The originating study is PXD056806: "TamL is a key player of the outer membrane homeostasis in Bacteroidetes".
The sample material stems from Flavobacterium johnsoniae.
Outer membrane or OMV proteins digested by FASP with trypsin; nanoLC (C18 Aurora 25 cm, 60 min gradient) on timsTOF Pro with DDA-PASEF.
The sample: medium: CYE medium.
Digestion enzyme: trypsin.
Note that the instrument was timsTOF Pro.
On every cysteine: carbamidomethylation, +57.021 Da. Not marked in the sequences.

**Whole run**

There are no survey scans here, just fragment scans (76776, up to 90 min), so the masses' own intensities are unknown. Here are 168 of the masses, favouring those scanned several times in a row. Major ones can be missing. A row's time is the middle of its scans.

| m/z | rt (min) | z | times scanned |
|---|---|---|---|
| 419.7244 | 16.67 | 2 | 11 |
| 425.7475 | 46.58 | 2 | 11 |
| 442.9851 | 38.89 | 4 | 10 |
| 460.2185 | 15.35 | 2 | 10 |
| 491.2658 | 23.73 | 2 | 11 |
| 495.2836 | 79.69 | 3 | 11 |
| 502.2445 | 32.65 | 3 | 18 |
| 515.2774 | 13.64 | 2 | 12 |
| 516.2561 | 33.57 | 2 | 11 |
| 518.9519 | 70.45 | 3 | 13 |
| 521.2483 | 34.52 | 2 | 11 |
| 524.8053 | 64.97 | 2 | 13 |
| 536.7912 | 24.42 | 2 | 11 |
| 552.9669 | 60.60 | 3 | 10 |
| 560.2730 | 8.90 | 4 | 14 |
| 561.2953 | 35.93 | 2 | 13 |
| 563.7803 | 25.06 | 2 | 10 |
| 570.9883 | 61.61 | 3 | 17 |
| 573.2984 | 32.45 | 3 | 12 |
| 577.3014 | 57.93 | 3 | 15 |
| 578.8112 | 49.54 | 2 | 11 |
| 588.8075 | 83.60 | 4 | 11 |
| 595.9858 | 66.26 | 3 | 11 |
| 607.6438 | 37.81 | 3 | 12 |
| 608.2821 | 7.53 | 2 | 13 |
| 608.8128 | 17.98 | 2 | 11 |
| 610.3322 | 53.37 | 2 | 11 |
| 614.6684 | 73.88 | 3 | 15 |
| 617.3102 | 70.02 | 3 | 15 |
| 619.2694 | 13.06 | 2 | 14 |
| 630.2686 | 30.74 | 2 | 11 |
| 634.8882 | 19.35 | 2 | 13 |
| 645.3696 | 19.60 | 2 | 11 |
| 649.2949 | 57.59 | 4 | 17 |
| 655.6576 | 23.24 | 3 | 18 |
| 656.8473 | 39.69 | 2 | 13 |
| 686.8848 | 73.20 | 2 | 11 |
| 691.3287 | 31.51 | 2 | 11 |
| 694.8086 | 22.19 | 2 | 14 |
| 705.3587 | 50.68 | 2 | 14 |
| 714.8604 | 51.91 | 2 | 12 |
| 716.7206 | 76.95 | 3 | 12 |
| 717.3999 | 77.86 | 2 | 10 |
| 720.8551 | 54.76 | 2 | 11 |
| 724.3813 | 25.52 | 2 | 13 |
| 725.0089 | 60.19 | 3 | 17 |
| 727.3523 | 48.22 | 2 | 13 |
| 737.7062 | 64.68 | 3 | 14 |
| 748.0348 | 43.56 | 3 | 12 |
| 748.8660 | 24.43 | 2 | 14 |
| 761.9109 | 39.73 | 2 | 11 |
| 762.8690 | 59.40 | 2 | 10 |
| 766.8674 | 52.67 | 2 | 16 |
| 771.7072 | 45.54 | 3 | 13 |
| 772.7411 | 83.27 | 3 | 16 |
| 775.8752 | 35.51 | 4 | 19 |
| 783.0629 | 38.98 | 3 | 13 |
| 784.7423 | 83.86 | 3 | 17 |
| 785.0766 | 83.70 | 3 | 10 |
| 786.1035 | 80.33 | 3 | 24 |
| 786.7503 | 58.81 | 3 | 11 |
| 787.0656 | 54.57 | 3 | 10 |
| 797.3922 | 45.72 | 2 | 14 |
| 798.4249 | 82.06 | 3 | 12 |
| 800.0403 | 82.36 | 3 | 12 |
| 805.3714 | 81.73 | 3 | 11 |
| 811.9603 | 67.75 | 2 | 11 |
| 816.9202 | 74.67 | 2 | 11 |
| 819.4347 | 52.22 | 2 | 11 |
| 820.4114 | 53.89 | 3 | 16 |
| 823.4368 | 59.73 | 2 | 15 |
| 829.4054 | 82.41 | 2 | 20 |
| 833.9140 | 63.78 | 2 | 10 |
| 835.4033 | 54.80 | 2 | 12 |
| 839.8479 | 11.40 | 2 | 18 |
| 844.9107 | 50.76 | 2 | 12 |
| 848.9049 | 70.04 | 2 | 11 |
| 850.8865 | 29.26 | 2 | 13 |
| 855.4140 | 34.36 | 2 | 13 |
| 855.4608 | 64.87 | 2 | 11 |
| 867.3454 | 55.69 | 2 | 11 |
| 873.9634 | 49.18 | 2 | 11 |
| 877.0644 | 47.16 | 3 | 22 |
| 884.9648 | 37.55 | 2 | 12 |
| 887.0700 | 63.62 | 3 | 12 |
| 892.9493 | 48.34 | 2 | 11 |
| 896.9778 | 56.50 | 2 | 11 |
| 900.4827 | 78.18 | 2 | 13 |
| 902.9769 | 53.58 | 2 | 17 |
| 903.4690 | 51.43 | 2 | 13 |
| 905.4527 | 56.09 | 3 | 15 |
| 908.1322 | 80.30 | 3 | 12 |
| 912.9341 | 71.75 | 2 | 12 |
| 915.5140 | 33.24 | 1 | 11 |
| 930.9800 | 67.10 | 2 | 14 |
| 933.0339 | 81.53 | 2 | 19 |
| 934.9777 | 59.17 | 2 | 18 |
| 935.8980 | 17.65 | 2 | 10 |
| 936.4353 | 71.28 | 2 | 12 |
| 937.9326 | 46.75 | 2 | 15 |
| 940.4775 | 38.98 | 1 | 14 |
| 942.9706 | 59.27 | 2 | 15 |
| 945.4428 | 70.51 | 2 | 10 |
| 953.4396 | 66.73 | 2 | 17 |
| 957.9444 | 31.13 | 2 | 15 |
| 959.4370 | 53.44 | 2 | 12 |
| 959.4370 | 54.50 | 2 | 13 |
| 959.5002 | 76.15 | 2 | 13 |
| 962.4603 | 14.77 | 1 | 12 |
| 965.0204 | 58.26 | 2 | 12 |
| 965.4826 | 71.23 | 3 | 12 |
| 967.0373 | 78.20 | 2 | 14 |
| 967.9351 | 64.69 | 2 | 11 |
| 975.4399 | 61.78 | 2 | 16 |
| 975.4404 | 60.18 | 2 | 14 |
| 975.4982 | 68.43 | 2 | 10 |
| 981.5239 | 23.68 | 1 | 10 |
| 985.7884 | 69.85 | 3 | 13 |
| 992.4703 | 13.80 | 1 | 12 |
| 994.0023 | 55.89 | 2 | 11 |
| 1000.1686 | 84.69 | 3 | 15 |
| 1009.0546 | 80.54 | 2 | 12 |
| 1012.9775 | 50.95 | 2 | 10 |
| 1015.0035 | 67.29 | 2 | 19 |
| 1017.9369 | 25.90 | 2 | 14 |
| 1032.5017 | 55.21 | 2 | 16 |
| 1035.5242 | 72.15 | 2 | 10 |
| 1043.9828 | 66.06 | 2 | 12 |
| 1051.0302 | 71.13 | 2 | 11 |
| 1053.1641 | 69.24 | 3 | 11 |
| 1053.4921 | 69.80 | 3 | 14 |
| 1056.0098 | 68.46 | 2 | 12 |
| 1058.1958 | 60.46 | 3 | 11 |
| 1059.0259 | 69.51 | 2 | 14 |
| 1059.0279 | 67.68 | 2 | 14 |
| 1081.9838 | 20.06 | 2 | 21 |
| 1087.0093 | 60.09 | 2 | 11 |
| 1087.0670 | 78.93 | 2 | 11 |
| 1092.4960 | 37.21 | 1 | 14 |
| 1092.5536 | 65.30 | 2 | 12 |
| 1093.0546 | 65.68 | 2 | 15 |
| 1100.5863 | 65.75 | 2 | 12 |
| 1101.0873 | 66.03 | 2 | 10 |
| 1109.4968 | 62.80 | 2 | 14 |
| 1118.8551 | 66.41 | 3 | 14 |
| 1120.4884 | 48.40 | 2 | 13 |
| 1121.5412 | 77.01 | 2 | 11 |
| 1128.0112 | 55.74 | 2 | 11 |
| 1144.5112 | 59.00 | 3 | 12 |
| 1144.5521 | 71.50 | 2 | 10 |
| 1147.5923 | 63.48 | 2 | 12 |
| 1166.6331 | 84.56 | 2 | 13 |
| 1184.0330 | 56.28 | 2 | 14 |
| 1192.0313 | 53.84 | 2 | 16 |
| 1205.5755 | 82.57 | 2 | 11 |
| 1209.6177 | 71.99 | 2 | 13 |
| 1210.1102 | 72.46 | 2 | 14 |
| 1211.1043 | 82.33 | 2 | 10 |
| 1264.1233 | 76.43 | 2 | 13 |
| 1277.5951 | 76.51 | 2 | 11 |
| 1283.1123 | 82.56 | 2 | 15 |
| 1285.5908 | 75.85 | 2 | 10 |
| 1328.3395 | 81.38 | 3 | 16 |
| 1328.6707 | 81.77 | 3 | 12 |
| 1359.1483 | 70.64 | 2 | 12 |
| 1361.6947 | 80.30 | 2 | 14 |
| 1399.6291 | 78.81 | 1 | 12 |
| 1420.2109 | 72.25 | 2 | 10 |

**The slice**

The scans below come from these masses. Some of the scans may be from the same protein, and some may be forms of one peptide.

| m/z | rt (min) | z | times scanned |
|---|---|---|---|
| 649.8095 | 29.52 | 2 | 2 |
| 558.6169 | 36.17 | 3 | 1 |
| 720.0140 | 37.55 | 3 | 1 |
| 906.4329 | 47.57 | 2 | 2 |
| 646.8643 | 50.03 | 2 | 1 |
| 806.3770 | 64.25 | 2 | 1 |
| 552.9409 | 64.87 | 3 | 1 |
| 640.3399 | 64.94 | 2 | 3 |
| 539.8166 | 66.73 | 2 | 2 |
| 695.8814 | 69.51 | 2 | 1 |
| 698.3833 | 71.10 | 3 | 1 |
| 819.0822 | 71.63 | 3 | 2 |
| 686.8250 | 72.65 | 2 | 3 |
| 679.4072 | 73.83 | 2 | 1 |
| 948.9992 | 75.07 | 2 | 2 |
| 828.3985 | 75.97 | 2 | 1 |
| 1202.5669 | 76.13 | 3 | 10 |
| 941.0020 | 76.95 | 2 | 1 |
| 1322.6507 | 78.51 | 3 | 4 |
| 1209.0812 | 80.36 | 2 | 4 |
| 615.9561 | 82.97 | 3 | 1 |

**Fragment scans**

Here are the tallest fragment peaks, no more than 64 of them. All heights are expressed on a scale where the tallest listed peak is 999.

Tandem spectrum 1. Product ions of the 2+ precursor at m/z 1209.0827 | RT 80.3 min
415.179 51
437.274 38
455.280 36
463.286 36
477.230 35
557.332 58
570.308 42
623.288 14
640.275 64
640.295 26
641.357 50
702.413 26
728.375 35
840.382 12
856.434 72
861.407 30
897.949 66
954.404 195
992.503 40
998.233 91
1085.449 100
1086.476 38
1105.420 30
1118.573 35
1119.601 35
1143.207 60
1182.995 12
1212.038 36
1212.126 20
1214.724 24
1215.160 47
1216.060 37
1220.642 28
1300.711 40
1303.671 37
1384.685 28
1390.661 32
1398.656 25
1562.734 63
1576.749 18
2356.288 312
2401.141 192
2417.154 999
Peak annotations: none made
Candidates, best first: no reliable match

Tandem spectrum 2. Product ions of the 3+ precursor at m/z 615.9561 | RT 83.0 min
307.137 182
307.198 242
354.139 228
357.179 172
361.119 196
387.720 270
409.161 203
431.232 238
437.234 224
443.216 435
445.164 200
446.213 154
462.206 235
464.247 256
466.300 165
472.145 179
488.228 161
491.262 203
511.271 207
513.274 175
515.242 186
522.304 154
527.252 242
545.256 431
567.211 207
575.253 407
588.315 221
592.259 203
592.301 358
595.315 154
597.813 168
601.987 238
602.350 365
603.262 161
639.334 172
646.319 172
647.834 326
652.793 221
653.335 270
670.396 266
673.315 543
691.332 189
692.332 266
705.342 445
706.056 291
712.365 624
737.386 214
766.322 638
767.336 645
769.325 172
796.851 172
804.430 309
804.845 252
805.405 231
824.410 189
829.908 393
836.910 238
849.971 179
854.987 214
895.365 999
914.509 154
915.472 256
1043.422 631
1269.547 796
Peak annotations: 766.322 y6 | 895.365 y7 | 443.216 b4 | 691.332 b6 | 488.228 y4-H2O | 673.315 b6-H2O
Candidates, best first:
  VDLDTFLFEMENMNK - fairly confident, 90%
From: Tellurite resistance protein TerB (SAMN05444388_11152, A0A1M5TAX4)

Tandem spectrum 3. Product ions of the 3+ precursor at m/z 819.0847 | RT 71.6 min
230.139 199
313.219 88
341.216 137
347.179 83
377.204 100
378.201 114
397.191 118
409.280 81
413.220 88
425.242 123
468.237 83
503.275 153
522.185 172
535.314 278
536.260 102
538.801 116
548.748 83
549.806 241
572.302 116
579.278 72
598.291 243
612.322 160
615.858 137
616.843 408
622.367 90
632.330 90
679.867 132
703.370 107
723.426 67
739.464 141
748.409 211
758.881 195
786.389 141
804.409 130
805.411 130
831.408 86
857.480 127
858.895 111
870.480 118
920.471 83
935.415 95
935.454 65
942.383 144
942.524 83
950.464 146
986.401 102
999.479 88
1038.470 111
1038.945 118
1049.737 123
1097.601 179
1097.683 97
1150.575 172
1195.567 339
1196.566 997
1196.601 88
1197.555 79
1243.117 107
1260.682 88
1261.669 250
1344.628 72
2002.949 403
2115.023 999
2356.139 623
Peak annotations: 503.275 y4 | 632.330 y5 | 703.370 y6 | 804.409 y7 | 935.454 y8 | 468.237 y8++ | 1195.567 y10 | 598.291 y10++ | 858.895 y14++ | 2115.023 y17 | 2356.139 y20 | 341.216 b4 | 1097.601 b10 | 1260.682 b11 | 786.389 y7-H2O | 805.411 y7 iso1
Candidates, best first:
  VGAIIERPNFYPYMTAEENLK - confident, 99%
From: ABC transporter related (Fjoh_4932, A5FA38)

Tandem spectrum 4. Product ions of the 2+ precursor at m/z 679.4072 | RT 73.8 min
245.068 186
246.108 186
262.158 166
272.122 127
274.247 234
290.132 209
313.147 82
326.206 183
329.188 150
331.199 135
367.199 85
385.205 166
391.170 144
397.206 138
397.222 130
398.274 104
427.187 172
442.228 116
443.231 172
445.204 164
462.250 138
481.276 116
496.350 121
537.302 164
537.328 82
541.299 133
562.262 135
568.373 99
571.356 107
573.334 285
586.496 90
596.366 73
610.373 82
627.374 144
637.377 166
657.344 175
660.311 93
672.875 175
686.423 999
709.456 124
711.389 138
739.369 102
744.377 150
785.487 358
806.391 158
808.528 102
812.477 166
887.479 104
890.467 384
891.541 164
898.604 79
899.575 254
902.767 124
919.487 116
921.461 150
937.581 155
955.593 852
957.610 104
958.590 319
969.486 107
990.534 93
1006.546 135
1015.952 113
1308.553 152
Peak annotations: 686.423 y6 | 955.593 y9 | 290.132 b3 | 573.334 b6 | 785.487 b8 | 627.374 y12-NH3++ | 272.122 b3-H2O | 385.205 b4-H2O | 442.228 b5-H2O
Candidates, best first:
  STTLGIVLNVVNK - fairly confident, 90%
From: ABC transporter related (Fjoh_4932, A5FA38)

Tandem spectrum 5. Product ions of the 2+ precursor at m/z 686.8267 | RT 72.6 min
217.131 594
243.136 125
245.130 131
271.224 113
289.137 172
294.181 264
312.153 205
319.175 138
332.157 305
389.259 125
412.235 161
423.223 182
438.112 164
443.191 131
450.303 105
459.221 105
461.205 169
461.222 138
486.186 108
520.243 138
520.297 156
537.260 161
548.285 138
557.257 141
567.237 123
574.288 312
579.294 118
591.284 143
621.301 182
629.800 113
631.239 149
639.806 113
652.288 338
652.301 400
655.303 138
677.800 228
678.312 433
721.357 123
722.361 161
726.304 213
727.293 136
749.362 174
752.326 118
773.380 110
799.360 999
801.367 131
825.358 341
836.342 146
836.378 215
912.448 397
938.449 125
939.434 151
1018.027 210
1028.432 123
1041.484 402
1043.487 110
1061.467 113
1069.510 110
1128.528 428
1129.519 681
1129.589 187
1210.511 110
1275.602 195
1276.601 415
Peak annotations: 294.181 y2 | 423.223 y3 | 537.260 y4 | 652.288 y5 | 799.360 y6 | 912.448 y7 | 1041.484 y8 | 1128.528 y9 | 1275.602 y10 | 245.130 b2 | 332.157 b3 | 461.205 b4 | 574.288 b5 | 721.357 b6 | 836.378 b7 | 520.243 y4-NH3 | 443.191 b4-H2O | 1061.467 b9-H2O | 217.131 a2 | 678.312 precursor-NH3++
Candidates, best first:
  PFSELFDNEFK - confident, 99%
From: Tellurite resistance protein TerB (SAMN05444388_11152, A0A1M5TAX4)

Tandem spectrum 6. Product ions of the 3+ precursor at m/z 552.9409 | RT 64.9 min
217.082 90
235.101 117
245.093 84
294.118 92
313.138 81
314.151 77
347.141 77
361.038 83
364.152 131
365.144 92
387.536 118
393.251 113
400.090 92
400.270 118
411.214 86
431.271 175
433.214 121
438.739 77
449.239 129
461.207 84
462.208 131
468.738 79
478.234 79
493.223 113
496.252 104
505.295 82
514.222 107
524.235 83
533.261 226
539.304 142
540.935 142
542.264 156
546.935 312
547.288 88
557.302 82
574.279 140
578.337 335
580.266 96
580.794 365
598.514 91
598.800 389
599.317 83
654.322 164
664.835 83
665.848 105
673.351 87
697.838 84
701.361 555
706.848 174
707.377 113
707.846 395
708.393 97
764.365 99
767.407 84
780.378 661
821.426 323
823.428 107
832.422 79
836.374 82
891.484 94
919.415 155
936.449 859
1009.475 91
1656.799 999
Against scan 5, this peptide measures about 284.16 Da heavier. Recurring here: that scan's b4, b5 and b7. Shifted by that mass: scan 5's y2 to 578.337 (y4 here), y3 to 707.377 (y5 here), y4 to 821.426 (y6 here), y5 to 936.449 (y7 here).
Peak annotations: 431.271 y3 | 578.337 y4 | 707.377 y5 | 821.426 y6 | 411.214 y6++ | 936.449 y7 | 468.738 y7++ | 542.264 y8++ | 598.800 y9++ | 706.848 y11++ | 780.378 y12++ | 461.207 b4 | 574.279 b5 | 836.374 b7 | 919.415 y7-NH3 | 533.261 y8-H2O++ | 654.322 y10-H2O++ | 697.838 y11-H2O++ | 314.151 b3-H2O | 546.935 precursor-H2O+++ | 1656.799 precursor | 217.082 internal-SE | 364.152 internal-FSE
Candidates, best first:
  PFSELFDNEFKQR - confident, 99%
From: Tellurite resistance protein TerB (SAMN05444388_11152, A0A1M5TAX4)

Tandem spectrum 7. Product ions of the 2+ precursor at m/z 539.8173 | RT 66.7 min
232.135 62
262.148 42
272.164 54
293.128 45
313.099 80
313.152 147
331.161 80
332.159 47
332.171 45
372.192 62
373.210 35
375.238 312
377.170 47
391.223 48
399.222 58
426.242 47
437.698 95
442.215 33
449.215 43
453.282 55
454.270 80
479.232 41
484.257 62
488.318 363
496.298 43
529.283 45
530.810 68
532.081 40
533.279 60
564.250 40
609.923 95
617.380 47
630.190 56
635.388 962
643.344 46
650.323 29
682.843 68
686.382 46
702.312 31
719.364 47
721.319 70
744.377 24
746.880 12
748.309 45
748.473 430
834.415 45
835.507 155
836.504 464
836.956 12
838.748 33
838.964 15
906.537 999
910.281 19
Peak annotations: 262.148 y2 | 375.238 y3 | 488.318 y4 | 635.388 y5 | 748.473 y6 | 835.507 y7 | 906.537 y8 | 331.161 b4 | 617.380 y5-H2O | 313.152 b4-H2O | 426.242 b5-H2O | 686.382 b7-H2O | 530.810 precursor-H2O++
Candidates, best first:
  TAASIFLISR - confident, 99%
From: Na+/proline symporter (SAMN05444388_102380, A0A1M5J4D0)

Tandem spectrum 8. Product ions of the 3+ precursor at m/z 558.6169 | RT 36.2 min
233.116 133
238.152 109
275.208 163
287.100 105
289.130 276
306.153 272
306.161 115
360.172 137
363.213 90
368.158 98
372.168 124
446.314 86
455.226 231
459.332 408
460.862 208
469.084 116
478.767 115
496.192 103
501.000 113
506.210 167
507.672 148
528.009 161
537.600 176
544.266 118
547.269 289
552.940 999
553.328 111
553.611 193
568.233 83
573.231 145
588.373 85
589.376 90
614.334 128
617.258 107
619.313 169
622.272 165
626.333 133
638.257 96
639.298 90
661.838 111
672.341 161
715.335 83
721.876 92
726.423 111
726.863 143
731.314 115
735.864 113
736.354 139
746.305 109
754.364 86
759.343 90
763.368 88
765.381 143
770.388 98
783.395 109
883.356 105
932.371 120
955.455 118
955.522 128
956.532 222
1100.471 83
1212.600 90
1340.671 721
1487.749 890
Peak annotations: 275.208 y2 | 459.332 y4 | 588.373 y5 | 363.213 y6++ | 955.522 y8 | 1340.671 y12 | 1487.749 y13 | 506.210 b4 | 661.838 y12-H2O++ | 735.864 y13-NH3++ | 932.371 b8-NH3 | 306.161 a2 | 552.940 precursor-NH3+++ | 287.100 internal-DGN | 368.158 internal-ETH
Candidates, best first:
  WFDGNVETHEALKK - confident, 99%
From: ABC transporter related (Fjoh_4932, A5FA38)

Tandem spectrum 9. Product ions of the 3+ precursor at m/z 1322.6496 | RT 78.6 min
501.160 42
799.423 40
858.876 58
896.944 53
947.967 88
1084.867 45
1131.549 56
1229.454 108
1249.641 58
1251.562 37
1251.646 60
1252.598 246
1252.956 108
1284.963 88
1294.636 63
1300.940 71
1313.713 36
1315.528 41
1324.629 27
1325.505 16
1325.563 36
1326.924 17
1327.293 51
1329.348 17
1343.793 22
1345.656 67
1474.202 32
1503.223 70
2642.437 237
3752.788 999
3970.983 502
Peak annotations: none made
Candidates, best first: no confident match

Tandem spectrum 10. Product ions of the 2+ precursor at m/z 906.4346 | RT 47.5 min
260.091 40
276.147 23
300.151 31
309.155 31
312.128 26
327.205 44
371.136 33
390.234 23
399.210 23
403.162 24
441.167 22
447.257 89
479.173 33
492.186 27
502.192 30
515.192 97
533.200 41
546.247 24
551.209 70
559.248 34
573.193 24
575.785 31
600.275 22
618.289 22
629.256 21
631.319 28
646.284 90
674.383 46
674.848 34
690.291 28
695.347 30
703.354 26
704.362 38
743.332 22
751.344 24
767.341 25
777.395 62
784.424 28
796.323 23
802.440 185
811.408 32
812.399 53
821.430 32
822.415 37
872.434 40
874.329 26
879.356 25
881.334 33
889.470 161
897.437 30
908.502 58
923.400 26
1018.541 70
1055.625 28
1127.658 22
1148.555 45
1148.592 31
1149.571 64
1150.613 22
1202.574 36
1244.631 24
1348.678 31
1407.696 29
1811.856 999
Peak annotations: 390.234 y3 | 447.257 y4 | 674.383 y6 | 802.440 y7 | 889.470 y8 | 1148.555 y10 | 1348.678 y12 | 674.848 y12++ | 703.354 y13++ | 260.091 b3 | 551.209 b6 | 923.400 b9 | 784.424 y7-H2O | 872.434 y8-NH3 | 1244.631 y11-NH3 | 811.408 y15-H2O++ | 533.200 b6-H2O | 646.284 b7-H2O | 897.437 precursor-H2O++ | 1811.856 precursor
Candidates, best first:
  GDSFGSIMQSQNIGDKK - confident, 99%
From: Peptidase subfamily M23B-like protein (Fjoh_0732, A5FM09)

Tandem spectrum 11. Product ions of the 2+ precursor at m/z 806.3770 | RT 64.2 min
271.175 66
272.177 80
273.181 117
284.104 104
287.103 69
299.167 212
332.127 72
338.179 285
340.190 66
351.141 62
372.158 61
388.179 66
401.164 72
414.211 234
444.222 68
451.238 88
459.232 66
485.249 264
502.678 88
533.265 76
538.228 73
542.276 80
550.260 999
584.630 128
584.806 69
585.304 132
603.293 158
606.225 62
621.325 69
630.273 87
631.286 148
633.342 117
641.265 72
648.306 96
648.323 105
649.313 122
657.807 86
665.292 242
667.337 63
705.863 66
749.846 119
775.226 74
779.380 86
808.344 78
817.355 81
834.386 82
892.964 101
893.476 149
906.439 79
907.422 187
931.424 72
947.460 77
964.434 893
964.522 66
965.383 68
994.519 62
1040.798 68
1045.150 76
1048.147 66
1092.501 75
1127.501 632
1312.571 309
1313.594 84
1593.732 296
Peak annotations: 338.179 y2 | 550.260 y4 | 665.292 y5 | 907.422 y7 | 964.434 y8 | 1127.501 y9 | 1312.571 y11 | 749.846 y12++ | 414.211 b3 | 485.249 b4 | 648.306 b5 | 834.386 b7 | 947.460 b8 | 631.286 b5-NH3 | 817.355 b7-NH3 | 272.177 a2
Candidates, best first:
  LWNAYGEIDPDYR - confident, 99%
From: Peptidoglycan-binding LysM (Fjoh_4527, A5FB92)

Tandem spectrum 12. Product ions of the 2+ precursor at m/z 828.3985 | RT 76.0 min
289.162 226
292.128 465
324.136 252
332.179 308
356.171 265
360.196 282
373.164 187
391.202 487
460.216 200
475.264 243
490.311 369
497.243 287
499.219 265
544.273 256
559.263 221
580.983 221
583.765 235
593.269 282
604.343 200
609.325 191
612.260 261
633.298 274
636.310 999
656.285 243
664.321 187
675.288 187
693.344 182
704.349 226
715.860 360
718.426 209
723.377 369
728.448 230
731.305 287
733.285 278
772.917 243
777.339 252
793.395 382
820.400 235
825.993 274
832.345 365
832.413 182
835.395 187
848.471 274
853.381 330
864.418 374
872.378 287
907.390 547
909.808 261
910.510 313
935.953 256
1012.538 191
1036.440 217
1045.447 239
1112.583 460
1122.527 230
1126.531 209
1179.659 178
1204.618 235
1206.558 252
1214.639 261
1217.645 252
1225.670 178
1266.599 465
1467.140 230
Peak annotations: 289.162 y2 | 360.196 y3 | 636.310 y5 | 864.418 y7 | 633.298 y10++ | 292.128 b3 | 391.202 b4 | 907.390 b8 | 460.216 b5-H2O
Candidates, best first:
  AYGVSWQDIFEANR - confident, 99%
From: Peptidoglycan-binding LysM (Fjoh_4527, A5FB92)

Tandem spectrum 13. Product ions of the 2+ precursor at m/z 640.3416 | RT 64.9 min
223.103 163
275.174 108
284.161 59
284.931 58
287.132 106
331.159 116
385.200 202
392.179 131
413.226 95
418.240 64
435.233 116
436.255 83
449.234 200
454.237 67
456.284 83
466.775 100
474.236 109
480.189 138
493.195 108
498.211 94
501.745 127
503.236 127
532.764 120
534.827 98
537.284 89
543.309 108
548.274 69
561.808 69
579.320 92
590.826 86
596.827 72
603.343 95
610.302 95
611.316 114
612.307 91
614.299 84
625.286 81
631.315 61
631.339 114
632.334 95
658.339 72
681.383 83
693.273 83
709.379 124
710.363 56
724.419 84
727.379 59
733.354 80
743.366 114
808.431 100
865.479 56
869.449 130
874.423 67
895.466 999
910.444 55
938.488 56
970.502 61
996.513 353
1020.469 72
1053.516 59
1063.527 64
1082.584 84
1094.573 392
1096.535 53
Peak annotations: 436.255 y4 | 808.431 y7 | 895.466 y8 | 996.513 y9 | 596.827 y11++ | 284.161 b3 | 658.339 b7 | 631.339 precursor-H2O++
Candidates, best first:
  SPVTSVSWFAAK - confident, 99%
From: Formylglycine-generating enzyme, required for sulfatase activity, contains SUMF1/FGE domain (SAMN05444388_105163, A0A1M5NXV8)

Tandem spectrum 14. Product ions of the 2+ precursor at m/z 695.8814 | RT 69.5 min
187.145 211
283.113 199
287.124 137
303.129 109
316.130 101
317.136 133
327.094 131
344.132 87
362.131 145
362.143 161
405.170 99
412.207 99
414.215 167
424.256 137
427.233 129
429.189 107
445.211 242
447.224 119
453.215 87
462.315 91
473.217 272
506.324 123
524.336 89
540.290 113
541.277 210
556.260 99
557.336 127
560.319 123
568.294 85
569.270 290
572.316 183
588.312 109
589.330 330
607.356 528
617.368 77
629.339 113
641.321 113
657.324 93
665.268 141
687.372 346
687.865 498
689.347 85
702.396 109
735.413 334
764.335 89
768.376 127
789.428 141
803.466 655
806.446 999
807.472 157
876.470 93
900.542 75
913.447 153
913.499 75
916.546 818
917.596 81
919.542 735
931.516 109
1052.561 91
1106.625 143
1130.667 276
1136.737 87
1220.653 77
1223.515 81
Peak annotations: 589.330 y5 | 803.466 y7 | 916.546 y8 | 1130.667 y10 | 362.143 b3 | 588.312 b5 | 689.347 b6 | 557.336 y10-NH3++ | 344.132 b3-H2O | 687.372 precursor-NH3++
Candidates, best first:
  METILTIQNLSK - confident, 99%
From: ABC transporter related (Fjoh_4932, A5FA38)
Probable co-eluting peptide: TANWLAQGYVLR (2+, m/z 696.37): 473.217 b4 | 607.356 y5 | 735.413 y6 | 919.542 y8

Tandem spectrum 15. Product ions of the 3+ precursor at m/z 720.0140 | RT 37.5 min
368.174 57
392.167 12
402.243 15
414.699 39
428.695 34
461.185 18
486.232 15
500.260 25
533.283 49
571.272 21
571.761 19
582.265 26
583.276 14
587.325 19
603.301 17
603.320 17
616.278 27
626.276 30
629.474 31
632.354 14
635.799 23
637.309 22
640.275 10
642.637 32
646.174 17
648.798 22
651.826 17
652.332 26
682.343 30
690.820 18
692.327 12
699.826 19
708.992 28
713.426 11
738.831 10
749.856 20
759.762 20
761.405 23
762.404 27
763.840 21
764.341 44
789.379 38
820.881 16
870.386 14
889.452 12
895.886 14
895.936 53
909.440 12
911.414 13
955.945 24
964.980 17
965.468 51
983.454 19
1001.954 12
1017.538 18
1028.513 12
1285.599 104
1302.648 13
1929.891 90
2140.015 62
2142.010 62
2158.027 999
Peak annotations: 402.243 y3 | 533.283 y4 | 632.354 y5 | 761.405 y6 | 889.452 y7 | 1302.648 y11 | 651.826 y11++ | 895.936 y15++ | 368.174 b3 | 582.265 b5 | 428.695 b7++ | 571.272 b10++ | 763.840 b13++ | 500.260 y8-H2O++ | 1285.599 y11-NH3 | 955.945 y16-NH3++ | 626.276 b11-H2O++ | 690.820 b12-NH3++ | 870.386 b15-NH3++ | 983.454 b17-H2O++ | 2158.027 precursor | 652.332 y11++ iso1
Candidates, best first:
  MVHVDHHLGDQQEVMLNR - confident, 99%
From: Tellurite resistance protein TerB (SAMN05444388_11152, A0A1M5TAX4)

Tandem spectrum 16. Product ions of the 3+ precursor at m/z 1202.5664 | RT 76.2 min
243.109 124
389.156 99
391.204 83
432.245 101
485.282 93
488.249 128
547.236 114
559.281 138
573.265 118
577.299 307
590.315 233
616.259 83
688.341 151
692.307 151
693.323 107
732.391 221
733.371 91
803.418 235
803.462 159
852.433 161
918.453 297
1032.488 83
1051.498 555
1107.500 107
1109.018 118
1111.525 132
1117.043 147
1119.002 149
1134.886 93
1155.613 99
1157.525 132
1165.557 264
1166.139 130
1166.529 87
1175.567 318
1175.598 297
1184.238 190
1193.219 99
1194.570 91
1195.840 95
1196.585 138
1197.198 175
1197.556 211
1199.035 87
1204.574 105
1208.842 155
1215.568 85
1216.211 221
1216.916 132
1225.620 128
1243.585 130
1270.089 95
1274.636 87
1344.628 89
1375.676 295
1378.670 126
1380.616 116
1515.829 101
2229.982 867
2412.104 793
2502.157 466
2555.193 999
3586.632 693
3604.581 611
Peak annotations: none made
Candidates, best first: unassigned
A peptide near this m/z would explain some peaks: TAAAYVDPNFPENNSDPVNNVTVAWDAAATNEVK (3+, m/z 1202.23): 577.299 b6 | 590.315 y5 | 732.391 y7 | 918.453 y9 | 1175.567 y11 | 1274.636 y12 | 1375.676 y13 | 2555.193 y24

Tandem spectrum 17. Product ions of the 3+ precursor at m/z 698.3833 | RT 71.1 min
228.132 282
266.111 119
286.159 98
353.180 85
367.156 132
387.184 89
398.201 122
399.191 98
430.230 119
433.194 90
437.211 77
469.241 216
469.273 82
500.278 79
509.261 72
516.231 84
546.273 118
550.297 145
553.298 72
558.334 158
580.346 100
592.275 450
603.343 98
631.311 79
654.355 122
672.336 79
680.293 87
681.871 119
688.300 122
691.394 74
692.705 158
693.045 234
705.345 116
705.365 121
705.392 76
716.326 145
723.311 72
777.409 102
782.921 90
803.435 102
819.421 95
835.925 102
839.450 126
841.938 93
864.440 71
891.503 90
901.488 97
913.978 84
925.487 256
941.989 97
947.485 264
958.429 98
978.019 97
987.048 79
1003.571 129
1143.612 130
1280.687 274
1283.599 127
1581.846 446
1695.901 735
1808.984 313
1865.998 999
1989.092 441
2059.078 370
Peak annotations: none made
Candidates, best first: unassigned

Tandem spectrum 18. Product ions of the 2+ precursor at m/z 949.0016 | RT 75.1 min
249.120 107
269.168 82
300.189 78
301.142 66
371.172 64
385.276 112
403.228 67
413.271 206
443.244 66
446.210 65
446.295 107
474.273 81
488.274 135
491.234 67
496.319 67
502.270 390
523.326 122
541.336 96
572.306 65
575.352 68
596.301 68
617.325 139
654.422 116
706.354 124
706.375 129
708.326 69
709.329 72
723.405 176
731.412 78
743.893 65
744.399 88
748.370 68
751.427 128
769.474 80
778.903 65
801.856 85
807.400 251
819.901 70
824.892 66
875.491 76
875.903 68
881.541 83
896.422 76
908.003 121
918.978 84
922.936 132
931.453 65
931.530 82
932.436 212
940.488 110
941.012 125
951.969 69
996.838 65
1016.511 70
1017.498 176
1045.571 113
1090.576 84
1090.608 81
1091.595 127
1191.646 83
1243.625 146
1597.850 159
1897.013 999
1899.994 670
Peak annotations: 446.295 y4 | 723.405 y6 | 1090.576 y10 | 1191.646 y11 | 875.491 y17++ | 502.270 b5 | 706.354 b7 | 807.400 b8 | 706.375 y6-NH3 | 488.274 y9-H2O++ | 371.172 b4-H2O | 474.273 a5 | 940.488 precursor-NH3++ | 300.189 internal-IVS
Candidates, best first:
  M(+15.99)GLALGFTPGNVNYIVSK - fairly confident, 90%
From: Tellurite resistance protein TerB (SAMN05444388_11152, A0A1M5TAX4)

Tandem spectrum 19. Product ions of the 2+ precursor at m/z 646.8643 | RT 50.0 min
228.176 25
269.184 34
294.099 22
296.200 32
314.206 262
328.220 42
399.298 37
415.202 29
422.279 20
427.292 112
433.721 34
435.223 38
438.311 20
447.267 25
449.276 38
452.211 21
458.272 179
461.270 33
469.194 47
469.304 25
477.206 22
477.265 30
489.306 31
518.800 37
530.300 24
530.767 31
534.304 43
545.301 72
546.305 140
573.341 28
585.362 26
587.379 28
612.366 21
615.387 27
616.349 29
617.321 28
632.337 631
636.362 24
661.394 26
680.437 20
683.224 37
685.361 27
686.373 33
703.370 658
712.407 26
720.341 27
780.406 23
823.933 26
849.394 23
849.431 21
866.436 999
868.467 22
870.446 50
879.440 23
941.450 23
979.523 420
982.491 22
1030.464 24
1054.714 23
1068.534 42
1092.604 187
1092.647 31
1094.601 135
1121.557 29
Peak annotations: 458.272 y4 | 545.301 y5 | 632.337 y6 | 703.370 y7 | 866.436 y8 | 433.721 y8++ | 979.523 y9 | 1092.604 y10 | 314.206 b3 | 427.292 b4 | 661.394 b6 | 685.361 y7-H2O | 296.200 b3-H2O | 399.298 a4 | 435.223 internal-IYAS | 489.306 internal-VIIY
Candidates, best first:
  TVIIYASSPVSR - confident, 99%
From: ASCH domain-containing protein (Fjoh_3659, A5FDQ4)

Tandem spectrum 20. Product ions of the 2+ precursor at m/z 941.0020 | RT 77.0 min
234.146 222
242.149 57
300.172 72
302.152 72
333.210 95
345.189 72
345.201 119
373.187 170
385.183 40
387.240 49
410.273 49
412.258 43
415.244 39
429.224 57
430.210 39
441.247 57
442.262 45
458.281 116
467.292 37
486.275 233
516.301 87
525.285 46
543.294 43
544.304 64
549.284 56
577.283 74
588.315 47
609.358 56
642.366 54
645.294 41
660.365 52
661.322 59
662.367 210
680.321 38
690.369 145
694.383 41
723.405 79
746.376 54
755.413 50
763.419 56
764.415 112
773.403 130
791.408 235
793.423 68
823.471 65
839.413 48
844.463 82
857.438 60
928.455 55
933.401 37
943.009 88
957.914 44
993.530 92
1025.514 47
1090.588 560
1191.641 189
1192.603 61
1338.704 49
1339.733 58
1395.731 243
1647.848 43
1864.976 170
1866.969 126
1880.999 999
Compared with scan 18, this peptide measures about 16.00 Da lighter. The peaks in common include that scan's y6, y10 and y11. Moved by the same mass: scan 18's b5 to 486.275, b7 to 690.369, b8 to 791.408.
Peak annotations: 234.146 y2 | 333.210 y3 | 609.358 y5 | 723.405 y6 | 993.530 y9 | 1090.588 y10 | 1191.641 y11 | 1338.704 y12 | 1395.731 y13 | 302.152 b3 | 373.187 b4 | 486.275 b5 | 543.294 b6 | 690.369 b7 | 791.408 b8 | 1647.848 b16 | 525.285 b6-H2O | 773.403 b8-H2O | 458.281 a5 | 662.367 a7 | 763.419 a8 | 1880.999 precursor | 242.149 internal-GLA | 385.183 internal-GNVN | 645.294 internal-PGNVNY
Candidates, best first:
  MGLALGFTPGNVNYIVSK - confident, 99%
From: Tellurite resistance protein TerB (SAMN05444388_11152, A0A1M5TAX4)

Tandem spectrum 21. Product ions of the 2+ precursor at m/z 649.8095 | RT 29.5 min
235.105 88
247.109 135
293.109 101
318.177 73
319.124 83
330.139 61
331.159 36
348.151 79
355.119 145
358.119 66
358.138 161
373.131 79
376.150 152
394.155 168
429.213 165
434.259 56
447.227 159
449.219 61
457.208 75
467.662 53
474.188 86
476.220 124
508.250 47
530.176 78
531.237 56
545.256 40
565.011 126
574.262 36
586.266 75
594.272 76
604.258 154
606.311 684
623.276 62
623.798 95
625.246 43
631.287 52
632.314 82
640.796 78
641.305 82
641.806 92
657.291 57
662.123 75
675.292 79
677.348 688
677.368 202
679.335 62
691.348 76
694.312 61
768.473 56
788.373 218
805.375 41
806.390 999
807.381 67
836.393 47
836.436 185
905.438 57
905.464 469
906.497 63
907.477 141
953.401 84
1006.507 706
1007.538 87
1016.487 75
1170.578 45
Peak annotations: 434.259 y4 | 606.311 y6 | 677.348 y7 | 806.390 y8 | 905.464 y9 | 1006.507 y10 | 293.109 b2 | 394.155 b3 | 788.373 y8-H2O | 376.150 b3-H2O | 604.258 b5-H2O | 675.292 b6-H2O | 640.796 precursor-H2O++ | 641.305 precursor-NH3++ | 641.806 precursor-NH3++ iso1
Candidates, best first:
  EYTVEAGDSLSK - confident, 99%
From: Peptidoglycan-binding LysM (Fjoh_4527, A5FB92)

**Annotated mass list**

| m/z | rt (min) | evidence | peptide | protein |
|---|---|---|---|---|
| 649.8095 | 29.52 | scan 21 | EYTVEAGDSLSK | Peptidoglycan-binding LysM (A5FB92) |
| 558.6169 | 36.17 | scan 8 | WFDGNVETHEALKK | ABC transporter related (A5FA38) |
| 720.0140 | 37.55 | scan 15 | MVHVDHHLGDQQEVMLNR | Tellurite resistance protein TerB (A0A1M5TAX4) |
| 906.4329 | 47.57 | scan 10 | GDSFGSIMQSQNIGDKK | Peptidase subfamily M23B-like protein (A5FM09) |
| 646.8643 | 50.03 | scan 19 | TVIIYASSPVSR | ASCH domain-containing protein (A5FDQ4) |
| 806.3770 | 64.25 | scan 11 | LWNAYGEIDPDYR | Peptidoglycan-binding LysM (A5FB92) |
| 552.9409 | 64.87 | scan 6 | PFSELFDNEFKQR | Tellurite resistance protein TerB (A0A1M5TAX4) |
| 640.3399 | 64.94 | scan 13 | SPVTSVSWFAAK | Formylglycine-generating enzyme, required for sulfatase activity, contains SUMF1/FGE domain (A0A1M5NXV8) |
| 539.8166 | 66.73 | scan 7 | TAASIFLISR | Na+/proline symporter (A0A1M5J4D0) |
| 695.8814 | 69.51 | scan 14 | METILTIQNLSK | ABC transporter related (A5FA38) |
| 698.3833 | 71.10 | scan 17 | unknown | - |
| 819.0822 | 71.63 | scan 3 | VGAIIERPNFYPYMTAEENLK | ABC transporter related (A5FA38) |
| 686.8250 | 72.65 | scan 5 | PFSELFDNEFK | Tellurite resistance protein TerB (A0A1M5TAX4) |
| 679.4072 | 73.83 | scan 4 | STTLGIVLNVVNK | ABC transporter related (A5FA38) |
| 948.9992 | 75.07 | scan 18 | M(+15.99)GLALGFTPGNVNYIVSK | Tellurite resistance protein TerB (A0A1M5TAX4) |
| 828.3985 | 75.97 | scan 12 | AYGVSWQDIFEANR | Peptidoglycan-binding LysM (A5FB92) |
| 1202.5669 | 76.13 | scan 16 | unknown | - |
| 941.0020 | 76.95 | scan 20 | MGLALGFTPGNVNYIVSK | Tellurite resistance protein TerB (A0A1M5TAX4) |
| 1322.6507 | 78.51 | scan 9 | unknown | - |
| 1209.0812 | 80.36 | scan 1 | unknown | - |
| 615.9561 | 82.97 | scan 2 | VDLDTFLFEMENMNK | Tellurite resistance protein TerB (A0A1M5TAX4) |

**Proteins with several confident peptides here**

- Scans 2, 5, 6, 15, 18 and 20: 5 peptides of Tellurite resistance protein TerB (SAMN05444388_11152, A0A1M5TAX4). These scans cover residues 2-14, 85-120 and 129-143 of its 143 residues.
- Scans 3, 4, 8 and 14: 4 peptides of ABC transporter related (Fjoh_4932, A5FA38). These scans cover residues 1-12, 44-56 and 63-97 of its 302 residues.
- Scans 11, 12 and 21: 3 peptides of Peptidoglycan-binding LysM (Fjoh_4527, A5FB92). These scans cover residues 46-58, 75-86 and 90-103 of its 123 residues.